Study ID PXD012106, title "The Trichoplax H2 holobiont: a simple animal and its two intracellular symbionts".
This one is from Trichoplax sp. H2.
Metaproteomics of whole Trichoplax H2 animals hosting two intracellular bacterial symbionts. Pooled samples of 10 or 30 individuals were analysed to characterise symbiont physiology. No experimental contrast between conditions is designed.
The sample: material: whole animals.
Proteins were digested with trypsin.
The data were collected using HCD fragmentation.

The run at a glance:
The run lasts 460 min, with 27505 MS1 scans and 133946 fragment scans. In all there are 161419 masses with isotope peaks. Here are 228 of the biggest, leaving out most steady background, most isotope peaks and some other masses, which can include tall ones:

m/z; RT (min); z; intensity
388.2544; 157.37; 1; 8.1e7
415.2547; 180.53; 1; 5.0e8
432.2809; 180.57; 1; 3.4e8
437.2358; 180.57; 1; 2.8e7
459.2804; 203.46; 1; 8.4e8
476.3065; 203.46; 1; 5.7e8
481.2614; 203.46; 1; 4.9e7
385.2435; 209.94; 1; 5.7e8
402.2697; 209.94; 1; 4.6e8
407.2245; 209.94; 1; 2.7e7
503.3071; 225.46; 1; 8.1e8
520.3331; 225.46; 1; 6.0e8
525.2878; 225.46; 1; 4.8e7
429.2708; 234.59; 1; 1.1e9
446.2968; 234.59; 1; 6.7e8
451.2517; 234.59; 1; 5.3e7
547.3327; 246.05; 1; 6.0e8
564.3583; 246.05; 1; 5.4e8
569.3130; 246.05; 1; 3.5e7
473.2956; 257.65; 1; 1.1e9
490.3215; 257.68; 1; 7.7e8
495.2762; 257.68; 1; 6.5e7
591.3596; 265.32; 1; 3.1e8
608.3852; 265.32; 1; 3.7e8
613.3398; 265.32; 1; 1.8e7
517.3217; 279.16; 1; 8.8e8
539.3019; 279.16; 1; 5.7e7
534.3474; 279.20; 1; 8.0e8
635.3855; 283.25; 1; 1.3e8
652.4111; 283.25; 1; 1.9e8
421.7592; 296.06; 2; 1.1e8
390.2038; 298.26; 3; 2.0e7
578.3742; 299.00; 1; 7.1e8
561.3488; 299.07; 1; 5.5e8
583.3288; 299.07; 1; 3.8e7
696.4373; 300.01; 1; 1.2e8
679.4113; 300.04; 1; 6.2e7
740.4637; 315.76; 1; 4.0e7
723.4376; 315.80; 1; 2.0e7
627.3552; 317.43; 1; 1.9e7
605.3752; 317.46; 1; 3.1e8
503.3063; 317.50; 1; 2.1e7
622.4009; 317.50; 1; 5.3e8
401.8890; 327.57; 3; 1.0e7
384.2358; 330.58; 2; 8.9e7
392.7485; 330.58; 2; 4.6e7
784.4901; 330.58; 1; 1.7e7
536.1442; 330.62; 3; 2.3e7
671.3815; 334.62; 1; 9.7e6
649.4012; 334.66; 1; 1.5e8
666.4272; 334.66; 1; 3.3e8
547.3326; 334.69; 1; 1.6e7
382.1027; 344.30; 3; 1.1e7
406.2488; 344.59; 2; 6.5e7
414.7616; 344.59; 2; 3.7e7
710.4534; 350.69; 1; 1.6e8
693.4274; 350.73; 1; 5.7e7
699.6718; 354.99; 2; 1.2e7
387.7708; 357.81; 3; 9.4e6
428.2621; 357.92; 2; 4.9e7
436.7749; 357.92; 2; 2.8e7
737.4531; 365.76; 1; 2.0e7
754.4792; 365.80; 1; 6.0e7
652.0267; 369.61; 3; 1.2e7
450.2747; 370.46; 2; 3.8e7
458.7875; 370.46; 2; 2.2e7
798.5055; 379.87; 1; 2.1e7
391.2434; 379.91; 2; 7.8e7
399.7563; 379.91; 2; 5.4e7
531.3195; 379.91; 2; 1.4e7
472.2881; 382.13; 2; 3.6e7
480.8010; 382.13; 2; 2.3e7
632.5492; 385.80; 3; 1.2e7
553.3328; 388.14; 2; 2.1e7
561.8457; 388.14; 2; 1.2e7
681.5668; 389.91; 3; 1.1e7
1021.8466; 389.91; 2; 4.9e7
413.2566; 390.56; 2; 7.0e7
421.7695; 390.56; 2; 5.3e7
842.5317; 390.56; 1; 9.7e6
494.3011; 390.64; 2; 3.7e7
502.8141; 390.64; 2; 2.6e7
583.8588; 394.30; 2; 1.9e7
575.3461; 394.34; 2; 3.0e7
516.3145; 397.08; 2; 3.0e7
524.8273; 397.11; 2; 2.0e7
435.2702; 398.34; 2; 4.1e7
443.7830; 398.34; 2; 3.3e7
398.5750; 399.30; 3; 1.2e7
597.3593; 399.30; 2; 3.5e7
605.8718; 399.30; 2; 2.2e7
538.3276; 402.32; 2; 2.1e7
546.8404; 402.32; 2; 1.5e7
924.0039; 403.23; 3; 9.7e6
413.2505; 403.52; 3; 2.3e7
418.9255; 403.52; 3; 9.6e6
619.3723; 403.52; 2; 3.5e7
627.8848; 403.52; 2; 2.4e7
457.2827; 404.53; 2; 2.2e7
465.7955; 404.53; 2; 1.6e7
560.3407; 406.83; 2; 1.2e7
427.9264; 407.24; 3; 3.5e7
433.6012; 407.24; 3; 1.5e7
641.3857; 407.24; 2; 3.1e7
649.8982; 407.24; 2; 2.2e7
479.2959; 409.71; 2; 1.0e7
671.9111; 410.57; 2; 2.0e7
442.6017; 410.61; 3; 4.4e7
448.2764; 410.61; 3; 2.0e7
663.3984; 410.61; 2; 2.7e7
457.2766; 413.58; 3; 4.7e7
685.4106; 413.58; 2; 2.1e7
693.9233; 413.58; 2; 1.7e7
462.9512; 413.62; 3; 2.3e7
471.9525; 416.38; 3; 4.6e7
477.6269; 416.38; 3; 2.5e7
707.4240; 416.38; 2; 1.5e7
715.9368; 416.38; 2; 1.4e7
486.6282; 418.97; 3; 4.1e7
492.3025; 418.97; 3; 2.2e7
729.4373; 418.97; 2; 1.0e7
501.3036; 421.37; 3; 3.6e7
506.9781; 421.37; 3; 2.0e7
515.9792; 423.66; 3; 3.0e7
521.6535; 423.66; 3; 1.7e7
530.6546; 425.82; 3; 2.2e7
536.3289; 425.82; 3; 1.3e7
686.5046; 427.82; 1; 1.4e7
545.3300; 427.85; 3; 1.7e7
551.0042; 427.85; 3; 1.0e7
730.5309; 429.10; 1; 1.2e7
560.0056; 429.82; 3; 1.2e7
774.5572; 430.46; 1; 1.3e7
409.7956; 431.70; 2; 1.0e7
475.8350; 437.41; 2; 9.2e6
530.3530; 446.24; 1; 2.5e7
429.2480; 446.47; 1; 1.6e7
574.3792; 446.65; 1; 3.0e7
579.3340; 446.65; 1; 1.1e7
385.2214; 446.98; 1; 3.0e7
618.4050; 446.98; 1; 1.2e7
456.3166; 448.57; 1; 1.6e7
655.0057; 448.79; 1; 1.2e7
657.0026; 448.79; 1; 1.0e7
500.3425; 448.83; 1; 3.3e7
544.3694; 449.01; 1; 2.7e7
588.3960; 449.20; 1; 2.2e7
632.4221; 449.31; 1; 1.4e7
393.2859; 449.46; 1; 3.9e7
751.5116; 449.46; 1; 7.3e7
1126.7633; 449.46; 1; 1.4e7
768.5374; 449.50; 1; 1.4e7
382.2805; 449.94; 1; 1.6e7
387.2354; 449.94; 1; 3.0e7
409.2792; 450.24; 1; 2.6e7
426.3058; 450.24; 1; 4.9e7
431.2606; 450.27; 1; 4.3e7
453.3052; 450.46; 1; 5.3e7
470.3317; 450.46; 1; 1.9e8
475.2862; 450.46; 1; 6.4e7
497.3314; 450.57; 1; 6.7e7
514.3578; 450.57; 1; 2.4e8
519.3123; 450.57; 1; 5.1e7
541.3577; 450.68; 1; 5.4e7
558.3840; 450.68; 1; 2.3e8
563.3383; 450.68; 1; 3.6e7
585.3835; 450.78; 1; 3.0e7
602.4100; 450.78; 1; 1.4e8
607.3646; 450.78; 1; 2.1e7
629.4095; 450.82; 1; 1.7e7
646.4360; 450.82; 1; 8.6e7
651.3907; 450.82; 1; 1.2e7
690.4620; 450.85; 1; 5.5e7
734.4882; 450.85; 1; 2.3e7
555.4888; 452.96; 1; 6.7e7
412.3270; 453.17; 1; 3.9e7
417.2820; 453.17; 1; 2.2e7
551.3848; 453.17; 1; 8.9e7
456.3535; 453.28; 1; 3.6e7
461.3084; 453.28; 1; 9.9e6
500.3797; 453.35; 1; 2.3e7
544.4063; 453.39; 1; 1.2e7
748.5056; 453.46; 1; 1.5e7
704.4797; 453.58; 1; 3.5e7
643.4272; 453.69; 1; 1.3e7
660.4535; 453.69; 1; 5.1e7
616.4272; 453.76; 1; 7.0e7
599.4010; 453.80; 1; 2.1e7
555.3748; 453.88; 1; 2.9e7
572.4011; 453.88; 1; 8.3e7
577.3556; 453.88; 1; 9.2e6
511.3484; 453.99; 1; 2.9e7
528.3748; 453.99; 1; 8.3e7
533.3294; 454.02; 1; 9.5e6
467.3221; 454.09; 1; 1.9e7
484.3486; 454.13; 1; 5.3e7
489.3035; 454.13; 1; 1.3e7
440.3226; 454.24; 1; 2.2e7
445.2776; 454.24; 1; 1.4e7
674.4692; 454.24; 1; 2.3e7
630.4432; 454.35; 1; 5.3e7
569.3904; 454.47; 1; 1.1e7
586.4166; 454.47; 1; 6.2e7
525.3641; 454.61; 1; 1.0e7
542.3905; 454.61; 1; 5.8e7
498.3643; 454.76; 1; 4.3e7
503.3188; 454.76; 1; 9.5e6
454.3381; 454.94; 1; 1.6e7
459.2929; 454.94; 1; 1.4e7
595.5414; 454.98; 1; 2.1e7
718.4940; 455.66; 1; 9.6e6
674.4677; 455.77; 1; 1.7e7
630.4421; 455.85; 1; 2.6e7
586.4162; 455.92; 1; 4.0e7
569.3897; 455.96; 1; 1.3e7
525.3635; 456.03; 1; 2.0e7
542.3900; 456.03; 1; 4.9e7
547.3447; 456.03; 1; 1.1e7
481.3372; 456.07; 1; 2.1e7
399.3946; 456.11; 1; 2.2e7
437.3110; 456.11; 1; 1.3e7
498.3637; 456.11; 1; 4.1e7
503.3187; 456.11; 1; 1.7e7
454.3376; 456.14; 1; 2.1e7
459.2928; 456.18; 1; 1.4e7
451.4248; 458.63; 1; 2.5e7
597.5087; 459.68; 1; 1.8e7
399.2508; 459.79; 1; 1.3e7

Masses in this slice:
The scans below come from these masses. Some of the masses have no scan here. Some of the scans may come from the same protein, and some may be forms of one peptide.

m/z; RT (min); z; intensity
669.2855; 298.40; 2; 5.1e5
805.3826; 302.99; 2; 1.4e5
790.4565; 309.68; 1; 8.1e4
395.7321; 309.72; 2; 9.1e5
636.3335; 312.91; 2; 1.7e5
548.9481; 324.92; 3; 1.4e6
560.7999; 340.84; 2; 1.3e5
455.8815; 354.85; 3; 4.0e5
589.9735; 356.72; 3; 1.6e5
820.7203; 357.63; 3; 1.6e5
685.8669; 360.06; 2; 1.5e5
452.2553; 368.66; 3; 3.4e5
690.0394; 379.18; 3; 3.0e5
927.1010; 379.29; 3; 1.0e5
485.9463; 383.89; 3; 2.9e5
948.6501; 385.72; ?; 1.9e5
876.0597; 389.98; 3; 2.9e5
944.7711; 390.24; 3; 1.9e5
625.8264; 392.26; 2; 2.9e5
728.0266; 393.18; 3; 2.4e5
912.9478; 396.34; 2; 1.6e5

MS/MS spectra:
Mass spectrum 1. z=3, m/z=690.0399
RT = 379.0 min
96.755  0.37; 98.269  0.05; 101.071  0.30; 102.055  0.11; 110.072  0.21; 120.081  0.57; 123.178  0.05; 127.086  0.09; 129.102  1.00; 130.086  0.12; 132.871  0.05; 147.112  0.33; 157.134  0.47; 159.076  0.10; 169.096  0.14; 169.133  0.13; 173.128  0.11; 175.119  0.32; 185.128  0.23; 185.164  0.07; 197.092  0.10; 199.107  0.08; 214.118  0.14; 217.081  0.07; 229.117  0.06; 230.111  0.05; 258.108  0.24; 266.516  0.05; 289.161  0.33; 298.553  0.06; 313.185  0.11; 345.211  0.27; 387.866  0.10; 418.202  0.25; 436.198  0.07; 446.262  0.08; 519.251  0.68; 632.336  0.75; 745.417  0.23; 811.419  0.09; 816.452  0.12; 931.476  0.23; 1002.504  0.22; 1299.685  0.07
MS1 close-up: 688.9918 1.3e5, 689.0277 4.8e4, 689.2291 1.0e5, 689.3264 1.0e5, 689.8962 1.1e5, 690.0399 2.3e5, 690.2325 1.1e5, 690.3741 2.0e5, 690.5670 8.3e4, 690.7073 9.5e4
Assignments:
mz,ion
632.336,y5
519.251,y4
157.134,a2
289.161,y2
175.119,y1
101.071,imm. Q
418.202,y3
258.108,internal-QE
745.417,y6
931.476,y8
185.128,b2
1002.504,y9
169.096,internal-AP
816.452,y7
313.185,b3
102.055,imm. E
1299.685,y12
230.111,internal-QE-CO
Proposed peptide: ALQEGAKAPSLADALLTENR (prob. 99%)
From: 3-hydroxyisobutyryl-CoA hydrolase, mitochondrial (TRIADDRAFT_30551, B3S7F3, Trichoplax adhaerens)

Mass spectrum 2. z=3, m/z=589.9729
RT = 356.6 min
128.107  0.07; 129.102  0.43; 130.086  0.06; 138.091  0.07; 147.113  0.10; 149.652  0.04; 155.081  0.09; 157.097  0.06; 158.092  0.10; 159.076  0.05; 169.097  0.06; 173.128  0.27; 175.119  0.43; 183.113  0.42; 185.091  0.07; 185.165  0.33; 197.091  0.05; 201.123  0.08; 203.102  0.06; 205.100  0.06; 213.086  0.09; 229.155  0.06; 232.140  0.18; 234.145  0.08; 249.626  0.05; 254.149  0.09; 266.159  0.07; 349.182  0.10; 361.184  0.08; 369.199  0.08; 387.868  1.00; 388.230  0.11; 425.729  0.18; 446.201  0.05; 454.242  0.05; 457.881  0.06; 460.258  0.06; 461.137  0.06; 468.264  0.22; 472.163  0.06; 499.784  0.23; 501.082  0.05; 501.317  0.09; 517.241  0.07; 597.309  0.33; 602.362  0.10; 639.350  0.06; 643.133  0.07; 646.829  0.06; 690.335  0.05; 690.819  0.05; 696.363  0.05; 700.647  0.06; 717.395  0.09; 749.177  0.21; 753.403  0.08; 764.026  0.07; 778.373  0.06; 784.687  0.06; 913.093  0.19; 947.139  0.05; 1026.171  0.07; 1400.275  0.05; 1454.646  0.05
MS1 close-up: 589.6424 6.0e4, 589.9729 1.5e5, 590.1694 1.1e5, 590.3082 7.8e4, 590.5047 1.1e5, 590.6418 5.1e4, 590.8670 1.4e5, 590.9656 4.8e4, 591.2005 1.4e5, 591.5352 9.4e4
Assignments:
mz,ion
175.119,y1
597.309,y5
468.264,y4
425.729,y8²⁺
232.140,y2
158.092,y1-NH3
254.149,internal-PGV
753.403,y7
369.199,y3
639.350,y12²⁺
197.091,b2-H2O
454.242,y9²⁺
Proposed peptide: [Acetyl]-ATEFKEIGPGVEVHGR (prob. 99%)
From: a variant or close relative of b(0,+)-type amino acid transporter 1 (TRIADDRAFT_35818, B3RV89, Trichoplax adhaerens)

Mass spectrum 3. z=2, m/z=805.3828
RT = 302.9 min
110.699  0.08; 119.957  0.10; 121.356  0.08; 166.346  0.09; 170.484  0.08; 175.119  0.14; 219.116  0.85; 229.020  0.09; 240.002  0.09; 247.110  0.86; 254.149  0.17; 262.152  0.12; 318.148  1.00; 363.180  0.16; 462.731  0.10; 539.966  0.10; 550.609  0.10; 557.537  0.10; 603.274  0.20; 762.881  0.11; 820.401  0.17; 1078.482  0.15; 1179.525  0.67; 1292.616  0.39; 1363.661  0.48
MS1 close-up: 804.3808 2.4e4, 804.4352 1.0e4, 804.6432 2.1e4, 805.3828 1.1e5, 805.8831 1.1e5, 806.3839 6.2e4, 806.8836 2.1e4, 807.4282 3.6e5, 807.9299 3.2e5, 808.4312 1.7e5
Assignments:
mz,ion
318.148,b3
247.110,b2
219.116,a2
1179.525,y10
1363.661,y12
1292.616,y11
254.149,b3-CH4SO
820.401,y7
363.180,y3
1078.482,y9
175.119,y1
Proposed peptide: M[Oxidation]VALTEETQEVGMR (prob. 99%)
From: Synaptosomal-associated protein (TRIADDRAFT_63490, B3RKY2, Trichoplax adhaerens)

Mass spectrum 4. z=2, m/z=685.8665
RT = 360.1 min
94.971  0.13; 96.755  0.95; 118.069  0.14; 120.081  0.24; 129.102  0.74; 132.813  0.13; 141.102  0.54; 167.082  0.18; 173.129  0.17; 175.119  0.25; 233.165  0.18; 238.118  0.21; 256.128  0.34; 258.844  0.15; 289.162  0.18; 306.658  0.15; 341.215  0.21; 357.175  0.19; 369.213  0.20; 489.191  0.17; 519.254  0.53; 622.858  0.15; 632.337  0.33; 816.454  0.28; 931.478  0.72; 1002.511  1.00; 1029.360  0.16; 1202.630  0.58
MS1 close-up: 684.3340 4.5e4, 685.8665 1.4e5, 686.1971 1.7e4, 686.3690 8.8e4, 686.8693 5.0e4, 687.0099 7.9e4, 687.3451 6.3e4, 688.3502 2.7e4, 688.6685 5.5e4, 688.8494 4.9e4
Compared with scan 1, the neutral mass is about 697.38 Da lighter. Shared peaks include scan 1's y1, y2, y4, y5, y7, y8 and y9.
Assignments:
mz,ion
1002.511,y9
931.478,y8
1202.630,y11
141.102,a2
519.254,y4
256.128,b3
632.337,y5
816.454,y7
175.119,y1
238.118,b3-H2O
341.215,a4
369.213,b4
289.162,y2
Proposed peptide: APSLADALLTENR (prob. 99%)
From: 3-hydroxyisobutyryl-CoA hydrolase, mitochondrial (TRIADDRAFT_30551, B3S7F3, Trichoplax adhaerens)

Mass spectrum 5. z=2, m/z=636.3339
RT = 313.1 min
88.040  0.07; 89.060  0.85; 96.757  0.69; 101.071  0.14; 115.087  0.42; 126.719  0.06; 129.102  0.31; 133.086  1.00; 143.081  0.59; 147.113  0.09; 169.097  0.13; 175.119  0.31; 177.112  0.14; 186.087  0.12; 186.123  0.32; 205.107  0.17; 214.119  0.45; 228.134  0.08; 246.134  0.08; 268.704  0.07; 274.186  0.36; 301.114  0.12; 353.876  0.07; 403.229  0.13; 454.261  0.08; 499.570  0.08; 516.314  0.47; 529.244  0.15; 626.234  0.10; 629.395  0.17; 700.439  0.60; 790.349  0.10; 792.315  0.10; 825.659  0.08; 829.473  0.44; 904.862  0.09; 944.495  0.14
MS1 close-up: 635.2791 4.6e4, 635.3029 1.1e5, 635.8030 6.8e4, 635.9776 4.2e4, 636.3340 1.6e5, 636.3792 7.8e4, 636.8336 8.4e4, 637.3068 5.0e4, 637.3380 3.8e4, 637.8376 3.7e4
Assignments:
mz,ion
700.439,y6
143.081,b2
516.314,y4
214.119,b3
829.473,y7
115.087,a2
274.186,y2
186.123,a3
175.119,y1
629.395,y5
944.495,y8
403.229,y3
301.114,internal-AND
186.087,internal-AN
626.234,b7-NH3
88.040,imm. D
Proposed peptide: AAANDEAILEVR (prob. 99%)
From: 3-hydroxyisobutyryl-CoA hydrolase, mitochondrial (TRIADDRAFT_30551, B3S7F3, Trichoplax adhaerens)

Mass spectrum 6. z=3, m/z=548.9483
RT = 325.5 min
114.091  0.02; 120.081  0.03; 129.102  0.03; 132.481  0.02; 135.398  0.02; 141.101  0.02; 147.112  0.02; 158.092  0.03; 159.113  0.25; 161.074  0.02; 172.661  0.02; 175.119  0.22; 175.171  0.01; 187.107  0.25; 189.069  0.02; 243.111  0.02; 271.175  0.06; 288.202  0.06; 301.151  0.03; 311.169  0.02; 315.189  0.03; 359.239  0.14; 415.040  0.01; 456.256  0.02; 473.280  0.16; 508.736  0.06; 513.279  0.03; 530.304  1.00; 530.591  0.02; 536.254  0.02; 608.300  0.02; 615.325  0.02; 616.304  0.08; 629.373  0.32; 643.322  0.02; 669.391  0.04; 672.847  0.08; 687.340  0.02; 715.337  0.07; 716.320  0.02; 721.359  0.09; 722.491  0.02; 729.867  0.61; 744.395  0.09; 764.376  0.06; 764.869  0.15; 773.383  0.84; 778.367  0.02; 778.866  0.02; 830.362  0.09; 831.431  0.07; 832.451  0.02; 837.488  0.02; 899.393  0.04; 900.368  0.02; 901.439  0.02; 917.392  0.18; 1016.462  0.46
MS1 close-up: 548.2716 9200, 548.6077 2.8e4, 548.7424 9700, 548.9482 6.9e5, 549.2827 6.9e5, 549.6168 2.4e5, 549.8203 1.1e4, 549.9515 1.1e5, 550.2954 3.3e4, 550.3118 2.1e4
Assignments:
mz,ion
530.304,y5
773.383,y14²⁺
729.867,y13²⁺
1016.462,b9
629.373,y6
187.107,b2
159.113,a2
175.119,y1
473.280,y4
764.869,y14-NH3²⁺
359.239,y3
721.359,y13-NH3²⁺
744.395,y7
672.847,y12²⁺
616.304,y11²⁺
831.431,y8
508.736,b9²⁺
764.376,y14-H2O²⁺
288.202,y2
271.175,y2-NH3
513.279,y5-NH3
301.151,b3
158.092,y1-NH3
315.189,y6²⁺
901.439,b8
243.111,internal-GNA
456.256,y4-NH3
Proposed peptide: VSNLRDESDVGNAIR (prob. 99%)
From: T-complex protein 1 subunit theta (TRIADDRAFT_25783, B3RYD2, Trichoplax adhaerens)

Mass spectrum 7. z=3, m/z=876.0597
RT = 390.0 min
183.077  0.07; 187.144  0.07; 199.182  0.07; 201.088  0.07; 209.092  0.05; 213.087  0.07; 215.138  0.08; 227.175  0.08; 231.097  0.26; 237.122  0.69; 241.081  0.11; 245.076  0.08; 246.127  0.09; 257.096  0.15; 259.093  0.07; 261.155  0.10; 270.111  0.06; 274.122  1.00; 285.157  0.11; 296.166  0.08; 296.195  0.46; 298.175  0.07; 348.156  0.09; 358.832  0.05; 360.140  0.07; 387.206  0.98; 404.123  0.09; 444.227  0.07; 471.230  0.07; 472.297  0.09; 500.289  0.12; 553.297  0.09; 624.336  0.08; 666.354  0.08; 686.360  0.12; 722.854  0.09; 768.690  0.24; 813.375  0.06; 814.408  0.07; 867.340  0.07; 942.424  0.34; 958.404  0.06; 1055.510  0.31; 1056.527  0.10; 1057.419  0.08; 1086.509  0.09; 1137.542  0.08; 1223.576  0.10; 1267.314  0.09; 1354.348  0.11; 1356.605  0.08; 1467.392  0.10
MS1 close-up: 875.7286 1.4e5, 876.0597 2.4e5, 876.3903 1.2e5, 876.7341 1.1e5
Assignments:
mz,ion
274.122,b2
387.206,b3
237.122,y2
686.360,b6
500.289,b4
472.297,a4
1086.509,b10-H2O
246.127,a2
348.156,y3-H2O
360.140,internal-ETE
444.227,internal-C[Carbamidomethyl]LLG
Proposed peptide: LC[Carbamidomethyl]LLGETETSVEVMDHTNTEEAF selected as M+1 (prob. 55%) or LC[Carbamidomethyl]LLGETETSVEVMDHTN[Deamidated]TEEAF (prob. 5%)
The extra dalton could be deamidation or an isotope peak.
From: b(0,+)-type amino acid transporter 1 (TRIADDRAFT_35818, B3RV89, Trichoplax adhaerens), if the peptide is right

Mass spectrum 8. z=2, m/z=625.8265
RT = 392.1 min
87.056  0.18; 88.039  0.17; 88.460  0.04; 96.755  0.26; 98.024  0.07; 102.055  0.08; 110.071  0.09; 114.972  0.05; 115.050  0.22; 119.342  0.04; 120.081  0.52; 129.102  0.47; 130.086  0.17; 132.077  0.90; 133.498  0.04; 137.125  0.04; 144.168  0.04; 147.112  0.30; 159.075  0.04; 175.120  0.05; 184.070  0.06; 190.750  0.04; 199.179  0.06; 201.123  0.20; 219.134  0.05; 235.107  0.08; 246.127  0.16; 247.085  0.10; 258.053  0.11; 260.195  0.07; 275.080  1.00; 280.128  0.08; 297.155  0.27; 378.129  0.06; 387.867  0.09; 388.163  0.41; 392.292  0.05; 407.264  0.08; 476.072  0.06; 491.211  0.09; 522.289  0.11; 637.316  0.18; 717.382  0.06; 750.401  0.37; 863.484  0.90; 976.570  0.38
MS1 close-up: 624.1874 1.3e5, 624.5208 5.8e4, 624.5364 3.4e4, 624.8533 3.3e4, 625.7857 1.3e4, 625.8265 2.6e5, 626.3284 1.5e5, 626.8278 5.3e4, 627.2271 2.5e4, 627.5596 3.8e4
Assignments:
mz,ion
275.080,b2
863.484,y7
120.081,imm. F
129.102,y1-H2O
388.163,b3
976.570,y8
750.401,y6
147.112,y1
87.056,a1
637.316,y5
88.039,imm. D
130.086,y1-NH3
258.053,b2-NH3
522.289,y4
247.085,a2
491.211,internal-LDDF
407.264,y3
260.195,y2
378.129,internal-DDF
Proposed peptide: NC[Carbamidomethyl]ILLDDFLK (prob. 99%)
From: Acetoacetyl-CoA synthetase (TRIADDRAFT_26822, B3RZ05, Trichoplax adhaerens)

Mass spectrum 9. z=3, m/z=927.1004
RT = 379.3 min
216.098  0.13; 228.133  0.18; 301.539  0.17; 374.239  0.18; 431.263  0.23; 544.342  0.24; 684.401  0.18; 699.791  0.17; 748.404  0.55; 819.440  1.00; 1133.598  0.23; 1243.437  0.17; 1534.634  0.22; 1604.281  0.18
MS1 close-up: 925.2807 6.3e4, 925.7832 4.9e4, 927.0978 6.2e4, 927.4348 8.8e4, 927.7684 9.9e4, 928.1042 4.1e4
Assignments:
mz,ion
819.440,y8
748.404,y7
544.342,y5
431.263,y4
1133.598,y11
684.401,y7-CH4SO
228.133,internal-NL
374.239,y3
216.098,internal-TN
Proposed peptide: ITNDAREDEMDENLSQVAGM[Oxidation]IGNLK (prob. 90%)
From: Synaptosomal-associated protein (TRIADDRAFT_63490, B3RKY2, Trichoplax adhaerens)

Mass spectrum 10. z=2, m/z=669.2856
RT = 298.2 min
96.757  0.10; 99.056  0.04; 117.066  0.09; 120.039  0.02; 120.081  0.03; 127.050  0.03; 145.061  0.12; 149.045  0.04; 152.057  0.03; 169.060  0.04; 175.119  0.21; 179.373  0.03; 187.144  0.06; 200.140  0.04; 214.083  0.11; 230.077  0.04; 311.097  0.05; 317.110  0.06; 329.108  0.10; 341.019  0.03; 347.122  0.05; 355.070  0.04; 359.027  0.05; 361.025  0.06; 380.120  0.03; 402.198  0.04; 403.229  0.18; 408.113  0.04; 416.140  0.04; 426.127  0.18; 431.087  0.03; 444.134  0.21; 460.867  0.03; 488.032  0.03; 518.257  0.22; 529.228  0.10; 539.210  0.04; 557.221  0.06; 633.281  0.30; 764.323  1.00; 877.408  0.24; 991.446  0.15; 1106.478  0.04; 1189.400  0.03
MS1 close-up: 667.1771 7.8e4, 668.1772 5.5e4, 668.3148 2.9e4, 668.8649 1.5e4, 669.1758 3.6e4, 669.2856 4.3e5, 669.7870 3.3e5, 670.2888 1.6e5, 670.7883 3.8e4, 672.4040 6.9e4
Assignments:
mz,ion
764.323,y6
633.281,y5
877.408,y7
518.257,y4
444.134,b5-NH3
175.119,y1
403.229,y3
991.446,y8
145.061,b2
214.083,b3-H2O
329.108,b4-H2O
117.066,a2
317.110,internal-SDN
557.221,b6-NH3
347.122,b4
230.077,internal-DN
1106.478,y9
127.050,b2-H2O
Proposed peptide: GSSDNIMDDVER (prob. 99%)
From: T-complex protein 1 subunit theta (TRIADDRAFT_25783, B3RYD2, Trichoplax adhaerens)

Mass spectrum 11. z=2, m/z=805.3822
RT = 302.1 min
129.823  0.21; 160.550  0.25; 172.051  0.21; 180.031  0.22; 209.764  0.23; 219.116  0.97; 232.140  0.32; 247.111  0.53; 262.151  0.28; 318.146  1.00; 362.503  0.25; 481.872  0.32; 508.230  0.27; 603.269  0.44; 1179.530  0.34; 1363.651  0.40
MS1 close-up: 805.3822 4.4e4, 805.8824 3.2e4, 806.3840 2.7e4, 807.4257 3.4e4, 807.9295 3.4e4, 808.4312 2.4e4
The same precursor as scan 3. The peaks in common include scan 3's b2, b3, y10 and y12.
Assignments:
mz,ion
318.146,b3
219.116,a2
247.111,b2
1363.651,y12
1179.530,y10
Proposed peptide: M[Oxidation]VALTEETQEVGMR (prob. 60%)
From: Synaptosomal-associated protein (TRIADDRAFT_63490, B3RKY2, Trichoplax adhaerens), if the peptide is right

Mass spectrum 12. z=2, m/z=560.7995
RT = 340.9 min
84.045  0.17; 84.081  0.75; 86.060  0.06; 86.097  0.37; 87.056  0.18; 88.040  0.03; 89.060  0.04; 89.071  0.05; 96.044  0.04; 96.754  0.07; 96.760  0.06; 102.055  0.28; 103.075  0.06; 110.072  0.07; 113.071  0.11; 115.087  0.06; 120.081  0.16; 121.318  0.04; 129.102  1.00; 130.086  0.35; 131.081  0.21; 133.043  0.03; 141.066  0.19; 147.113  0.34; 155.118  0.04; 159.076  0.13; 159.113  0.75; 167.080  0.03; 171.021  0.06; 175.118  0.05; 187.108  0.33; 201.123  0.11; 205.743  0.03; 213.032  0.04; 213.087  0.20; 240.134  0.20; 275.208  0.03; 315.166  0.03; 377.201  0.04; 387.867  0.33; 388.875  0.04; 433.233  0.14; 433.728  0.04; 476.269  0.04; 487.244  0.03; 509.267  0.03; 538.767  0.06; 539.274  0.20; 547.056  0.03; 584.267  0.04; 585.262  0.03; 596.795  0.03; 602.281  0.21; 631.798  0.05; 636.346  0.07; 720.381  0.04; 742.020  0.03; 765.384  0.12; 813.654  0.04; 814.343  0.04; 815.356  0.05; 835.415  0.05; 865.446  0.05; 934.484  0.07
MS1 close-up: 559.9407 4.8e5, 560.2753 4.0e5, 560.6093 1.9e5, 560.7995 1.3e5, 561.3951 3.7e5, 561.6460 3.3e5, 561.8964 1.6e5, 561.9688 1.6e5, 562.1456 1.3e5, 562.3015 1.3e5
Assignments:
mz,ion
129.102,y1-H2O
159.113,a2
84.081,imm. K-NH3
86.097,imm. L/I
130.086,y1-NH3
147.113,y1
187.108,b2
102.055,imm. E
84.045,imm. E-H2O
934.484,y8
835.415,y7
720.381,y6
476.269,y4
377.201,y3
88.040,imm. D
Proposed peptide: SVVDMIVTEK (prob. 99%)
From: Succinyl-CoA:3-ketoacid-coenzyme A transferase (TRIADDRAFT_64132, B3S3N3, Trichoplax adhaerens)

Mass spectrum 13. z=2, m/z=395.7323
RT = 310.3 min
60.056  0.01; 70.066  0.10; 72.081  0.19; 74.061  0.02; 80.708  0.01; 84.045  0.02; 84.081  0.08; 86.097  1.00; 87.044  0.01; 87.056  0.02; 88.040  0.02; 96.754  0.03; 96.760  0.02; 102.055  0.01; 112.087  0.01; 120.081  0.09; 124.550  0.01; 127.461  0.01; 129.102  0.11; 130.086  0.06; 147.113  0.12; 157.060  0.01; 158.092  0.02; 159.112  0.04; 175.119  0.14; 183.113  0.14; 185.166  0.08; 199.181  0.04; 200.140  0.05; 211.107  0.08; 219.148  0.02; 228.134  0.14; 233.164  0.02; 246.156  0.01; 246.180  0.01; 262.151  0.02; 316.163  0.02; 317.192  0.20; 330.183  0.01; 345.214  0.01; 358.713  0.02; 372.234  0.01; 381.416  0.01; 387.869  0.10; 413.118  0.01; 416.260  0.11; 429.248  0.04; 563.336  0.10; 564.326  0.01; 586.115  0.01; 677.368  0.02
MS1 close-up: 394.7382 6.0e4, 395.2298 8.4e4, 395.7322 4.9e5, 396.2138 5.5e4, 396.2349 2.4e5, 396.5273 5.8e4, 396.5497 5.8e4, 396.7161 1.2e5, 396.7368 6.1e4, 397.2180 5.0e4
Assignments:
mz,ion
86.097,imm. L/I
317.192,y3
72.081,imm. V
175.119,y1
228.134,b2
416.260,y4
120.081,imm. F
211.107,b2-NH3
200.140,a2
677.368,y6
158.092,y1-NH3
87.056,imm. N
246.156,y2
112.087,imm. R-NH3
Proposed peptide: LNFVAAR (prob. 99%)
From: b(0,+)-type amino acid transporter 1 (TRIADDRAFT_35818, B3RV89, Trichoplax adhaerens)

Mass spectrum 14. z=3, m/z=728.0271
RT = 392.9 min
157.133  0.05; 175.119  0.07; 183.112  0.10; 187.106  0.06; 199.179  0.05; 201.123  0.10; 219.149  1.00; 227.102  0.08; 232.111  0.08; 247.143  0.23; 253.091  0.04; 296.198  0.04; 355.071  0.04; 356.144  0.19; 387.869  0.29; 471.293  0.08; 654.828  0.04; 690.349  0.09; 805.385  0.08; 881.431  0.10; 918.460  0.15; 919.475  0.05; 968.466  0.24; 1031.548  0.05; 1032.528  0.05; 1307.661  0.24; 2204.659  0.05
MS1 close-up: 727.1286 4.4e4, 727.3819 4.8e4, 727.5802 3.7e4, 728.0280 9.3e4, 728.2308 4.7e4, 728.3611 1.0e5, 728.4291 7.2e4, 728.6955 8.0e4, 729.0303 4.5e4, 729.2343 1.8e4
Assignments:
mz,ion
219.149,a2
1307.661,y11
968.466,y17²⁺
247.143,b2
356.144,internal-PEE
918.460,y8
881.431,y15²⁺
690.349,y6
227.102,internal-PE
805.385,y7
175.119,y1
187.106,internal-VS
1031.548,y9
Proposed peptide: FVSSPEEVFEIIDEGKSNR (prob. 90%)
From: Kinesin-like protein (TRIADDRAFT_54045, B3RQY5, Trichoplax adhaerens)

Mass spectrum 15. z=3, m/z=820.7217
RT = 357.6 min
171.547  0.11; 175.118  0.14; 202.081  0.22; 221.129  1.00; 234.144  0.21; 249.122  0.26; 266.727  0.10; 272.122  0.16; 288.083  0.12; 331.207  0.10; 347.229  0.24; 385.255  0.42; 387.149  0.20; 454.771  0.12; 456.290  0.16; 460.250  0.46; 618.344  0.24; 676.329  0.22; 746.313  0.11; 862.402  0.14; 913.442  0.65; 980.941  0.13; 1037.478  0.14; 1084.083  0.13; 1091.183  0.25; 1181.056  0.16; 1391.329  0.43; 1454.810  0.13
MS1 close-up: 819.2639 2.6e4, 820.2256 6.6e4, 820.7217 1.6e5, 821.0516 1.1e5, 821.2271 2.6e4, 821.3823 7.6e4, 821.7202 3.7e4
Assignments:
mz,ion
913.442,y17²⁺
347.229,y3
618.344,y6
234.144,y2
387.149,b4
272.122,b3
862.402,y8
288.083,internal-GDD
Proposed peptide: VGDDTFGSSTIENFKEN[Deamidated]GVDISK (prob. 85%)
From: Ribokinase (TRIADDRAFT_38171, B3S6D9, Trichoplax adhaerens)

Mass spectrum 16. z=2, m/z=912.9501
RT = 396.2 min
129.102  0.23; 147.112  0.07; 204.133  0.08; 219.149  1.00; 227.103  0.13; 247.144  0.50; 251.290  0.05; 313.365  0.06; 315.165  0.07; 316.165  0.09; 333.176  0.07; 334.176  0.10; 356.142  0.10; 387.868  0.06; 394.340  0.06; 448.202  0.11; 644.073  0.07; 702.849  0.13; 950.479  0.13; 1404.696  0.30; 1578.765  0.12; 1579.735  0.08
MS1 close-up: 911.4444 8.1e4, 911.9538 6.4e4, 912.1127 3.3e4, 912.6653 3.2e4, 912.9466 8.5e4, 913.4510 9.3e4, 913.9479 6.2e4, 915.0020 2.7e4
Relative to scan 14, this peptide measures about 357.17 Da lighter. Recurring here: scan 14's b2. Moved by the same mass, divided by the ion's charge: scan 14's y6 to 333.176 (y3 here), y7 to 448.202 (y4 here), y11 to 950.479 (y8 here), y15²⁺ to 702.849 (y12²⁺ here).
Assignments:
mz,ion
219.149,a2
247.144,b2
1404.696,y12
129.102,y1-H2O
227.103,internal-PE
702.849,y12²⁺
950.479,y8
1578.765,y14
448.202,y4
334.176,b3
356.142,internal-PEE
316.165,b3-H2O
204.133,y2
147.112,y1
315.165,y3-H2O
333.176,y3
Proposed peptide: FVSSPEEVFEIIDEGK (prob. 99%)
From: Kinesin-like protein (TRIADDRAFT_54045, B3RQY5, Trichoplax adhaerens)

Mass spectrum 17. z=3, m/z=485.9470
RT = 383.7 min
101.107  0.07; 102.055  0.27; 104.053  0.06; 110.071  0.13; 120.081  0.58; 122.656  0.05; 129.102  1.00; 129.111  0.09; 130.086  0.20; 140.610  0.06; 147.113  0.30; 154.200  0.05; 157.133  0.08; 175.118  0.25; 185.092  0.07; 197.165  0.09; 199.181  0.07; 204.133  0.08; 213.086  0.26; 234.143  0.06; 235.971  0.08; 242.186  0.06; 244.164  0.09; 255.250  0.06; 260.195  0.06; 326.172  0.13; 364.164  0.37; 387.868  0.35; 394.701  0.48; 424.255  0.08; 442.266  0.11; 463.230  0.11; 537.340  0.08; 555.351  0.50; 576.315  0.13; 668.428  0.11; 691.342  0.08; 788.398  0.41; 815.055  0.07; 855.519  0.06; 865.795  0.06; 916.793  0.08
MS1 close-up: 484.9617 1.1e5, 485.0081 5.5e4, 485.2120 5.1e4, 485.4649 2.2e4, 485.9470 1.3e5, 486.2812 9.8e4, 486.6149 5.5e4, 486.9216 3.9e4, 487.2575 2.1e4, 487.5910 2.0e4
Assignments:
mz,ion
129.102,y1-H2O
555.351,b5
394.701,y7²⁺
788.398,y7
364.164,y3
147.113,y1
102.055,imm. E
213.086,internal-PD
130.086,y1-NH3
576.315,y5
326.172,internal-LPD
463.230,y4
668.428,b6
442.266,b4
537.340,b5-H2O
691.342,y6
424.255,b4-H2O
204.133,y2
185.092,internal-PD-CO
101.107,a1
Proposed peptide: KAIEILPDLVC[Carbamidomethyl]GK (prob. 99%)
From: T-complex protein 1 subunit theta (TRIADDRAFT_25783, B3RYD2, Trichoplax adhaerens)

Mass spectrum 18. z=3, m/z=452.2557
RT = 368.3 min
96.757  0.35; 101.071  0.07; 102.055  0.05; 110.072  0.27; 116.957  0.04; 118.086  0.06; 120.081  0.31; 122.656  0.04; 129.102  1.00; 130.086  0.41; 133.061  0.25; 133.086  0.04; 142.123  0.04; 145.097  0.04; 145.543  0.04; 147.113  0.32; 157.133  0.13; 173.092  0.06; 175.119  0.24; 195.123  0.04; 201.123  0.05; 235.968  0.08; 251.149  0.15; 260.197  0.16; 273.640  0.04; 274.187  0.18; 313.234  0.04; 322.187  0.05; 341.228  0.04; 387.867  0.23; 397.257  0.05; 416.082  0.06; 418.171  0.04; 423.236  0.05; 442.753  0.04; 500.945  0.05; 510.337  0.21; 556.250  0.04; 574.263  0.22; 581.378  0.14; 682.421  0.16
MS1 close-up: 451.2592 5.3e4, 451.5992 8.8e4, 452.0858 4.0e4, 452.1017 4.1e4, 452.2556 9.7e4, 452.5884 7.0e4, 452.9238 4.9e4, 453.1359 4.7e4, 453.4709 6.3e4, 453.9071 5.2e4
Assignments:
mz,ion
129.102,y1-H2O
130.086,y1-NH3
147.113,y1
110.072,imm. H
574.263,b5
510.337,y4
682.421,y6
260.197,y2
581.378,y5
102.055,imm. E
397.257,y3
322.187,internal-ALH
423.236,internal-TALH
556.250,b5-H2O
418.171,b3
Proposed peptide: C[Carbamidomethyl]KEVGVTALHIK (prob. 99%)
From: 40S ribosomal protein S14 (TRIADDRAFT_36348, B3S4M7, Trichoplax adhaerens)

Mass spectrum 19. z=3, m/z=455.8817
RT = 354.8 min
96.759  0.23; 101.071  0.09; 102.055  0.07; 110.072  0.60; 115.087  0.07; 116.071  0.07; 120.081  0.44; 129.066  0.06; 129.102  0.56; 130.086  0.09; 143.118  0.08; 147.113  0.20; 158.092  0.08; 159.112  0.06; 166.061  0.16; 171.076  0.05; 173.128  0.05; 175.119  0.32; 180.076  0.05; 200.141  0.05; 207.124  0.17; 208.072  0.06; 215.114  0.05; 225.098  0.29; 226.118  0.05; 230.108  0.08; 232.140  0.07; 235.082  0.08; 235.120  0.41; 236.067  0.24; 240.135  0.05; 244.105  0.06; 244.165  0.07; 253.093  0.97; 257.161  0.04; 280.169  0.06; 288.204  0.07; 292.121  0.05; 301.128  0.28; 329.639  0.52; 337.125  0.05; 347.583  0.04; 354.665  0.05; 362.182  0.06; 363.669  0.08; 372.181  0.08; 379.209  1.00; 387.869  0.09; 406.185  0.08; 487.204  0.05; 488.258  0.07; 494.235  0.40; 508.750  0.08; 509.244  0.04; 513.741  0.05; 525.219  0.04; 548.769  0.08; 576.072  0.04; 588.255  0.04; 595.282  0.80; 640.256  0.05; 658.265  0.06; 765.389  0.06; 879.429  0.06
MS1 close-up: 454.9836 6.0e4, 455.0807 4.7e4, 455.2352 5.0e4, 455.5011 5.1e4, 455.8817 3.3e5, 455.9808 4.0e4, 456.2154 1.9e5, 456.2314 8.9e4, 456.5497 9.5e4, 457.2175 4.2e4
Assignments:
mz,ion
379.209,y3
253.093,b2
595.282,y5
110.072,imm. H
329.639,b6²⁺
120.081,imm. F
235.120,internal-HP
494.235,y4
175.119,y1
225.098,a2
301.128,b5²⁺
207.124,internal-HP-CO
158.092,y1-NH3
235.082,b2-H2O
508.750,y9²⁺
406.185,internal-PHNG
232.140,y2
765.389,y7
879.429,y8
658.265,b6
244.105,b4²⁺
362.182,y3-NH3
215.114,y2-NH3
292.121,b5-H2O²⁺
487.204,b4
640.256,b6-H2O
Proposed peptide: DHPHNGLTDFGR (prob. 99%)
From: Dipeptidase (TRIADDRAFT_37552, B3RVF5, Trichoplax adhaerens)

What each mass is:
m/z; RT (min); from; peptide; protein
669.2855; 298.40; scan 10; GSSDNIMDDVER; T-complex protein 1 subunit theta (B3RYD2)
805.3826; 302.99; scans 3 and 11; M[Oxidation]VALTEETQEVGMR; Synaptosomal-associated protein (B3RKY2)
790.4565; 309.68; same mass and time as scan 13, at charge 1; LNFVAAR; b(0,+)-type amino acid transporter 1 (B3RV89)
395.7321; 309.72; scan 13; LNFVAAR; b(0,+)-type amino acid transporter 1 (B3RV89)
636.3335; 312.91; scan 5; AAANDEAILEVR; 3-hydroxyisobutyryl-CoA hydrolase, mitochondrial (B3S7F3)
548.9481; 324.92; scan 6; VSNLRDESDVGNAIR; T-complex protein 1 subunit theta (B3RYD2)
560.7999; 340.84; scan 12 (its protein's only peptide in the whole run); SVVDMIVTEK; Succinyl-CoA:3-ketoacid-coenzyme A transferase (B3S3N3) (rests on one peptide)
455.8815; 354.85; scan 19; DHPHNGLTDFGR; Dipeptidase (B3RVF5)
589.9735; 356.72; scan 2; [Acetyl]-ATEFKEIGPGVEVHGR; a variant or close relative of b(0,+)-type amino acid transporter 1 (B3RV89)
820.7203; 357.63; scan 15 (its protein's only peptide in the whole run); VGDDTFGSSTIENFKEN[Deamidated]GVDISK; Ribokinase (B3S6D9) (rests on one peptide)
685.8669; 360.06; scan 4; APSLADALLTENR; 3-hydroxyisobutyryl-CoA hydrolase, mitochondrial (B3S7F3)
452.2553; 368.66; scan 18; C[Carbamidomethyl]KEVGVTALHIK; 40S ribosomal protein S14 (B3S4M7)
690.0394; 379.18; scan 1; ALQEGAKAPSLADALLTENR; 3-hydroxyisobutyryl-CoA hydrolase, mitochondrial (B3S7F3)
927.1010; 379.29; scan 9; ITNDAREDEMDENLSQVAGM[Oxidation]IGNLK; Synaptosomal-associated protein (B3RKY2)
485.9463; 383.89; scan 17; KAIEILPDLVC[Carbamidomethyl]GK; T-complex protein 1 subunit theta (B3RYD2)
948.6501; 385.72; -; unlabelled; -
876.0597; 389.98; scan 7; LC[Carbamidomethyl]LLGETETSVEVMDHTNTEEAF selected as M+1 (uncertain); b(0,+)-type amino acid transporter 1 (B3RV89), if the peptide is right
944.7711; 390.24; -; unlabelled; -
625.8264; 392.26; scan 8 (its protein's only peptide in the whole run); NC[Carbamidomethyl]ILLDDFLK; Acetoacetyl-CoA synthetase (B3RZ05) (rests on one peptide)
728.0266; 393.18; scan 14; FVSSPEEVFEIIDEGKSNR; Kinesin-like protein (B3RQY5)
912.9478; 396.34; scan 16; FVSSPEEVFEIIDEGK; Kinesin-like protein (B3RQY5)

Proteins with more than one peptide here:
- Scans 1, 4 and 5: 3 peptides of 3-hydroxyisobutyryl-CoA hydrolase, mitochondrial (TRIADDRAFT_30551, B3S7F3, Trichoplax adhaerens). These scans cover residues 9-20 and 283-302 of its 360 residues.
- Scans 2 and 13: 2 peptides of b(0,+)-type amino acid transporter 1 (TRIADDRAFT_35818, B3RV89, Trichoplax adhaerens) or of its close relatives. Scan 7 may belong here too.
- Scans 3 and 9: 2 peptides of Synaptosomal-associated protein (TRIADDRAFT_63490, B3RKY2, Trichoplax adhaerens). These scans cover residues 32-45 and 139-163 of its 208 residues. Scan 11 may belong here too.
- Scans 6, 10 and 17: 3 peptides of T-complex protein 1 subunit theta (TRIADDRAFT_25783, B3RYD2, Trichoplax adhaerens). These scans cover residues 137-164 and 379-390 of its 544 residues.
- Scans 14 and 16: 2 peptides of Kinesin-like protein (TRIADDRAFT_54045, B3RQY5, Trichoplax adhaerens). These scans cover residues 172-190 of its 635 residues.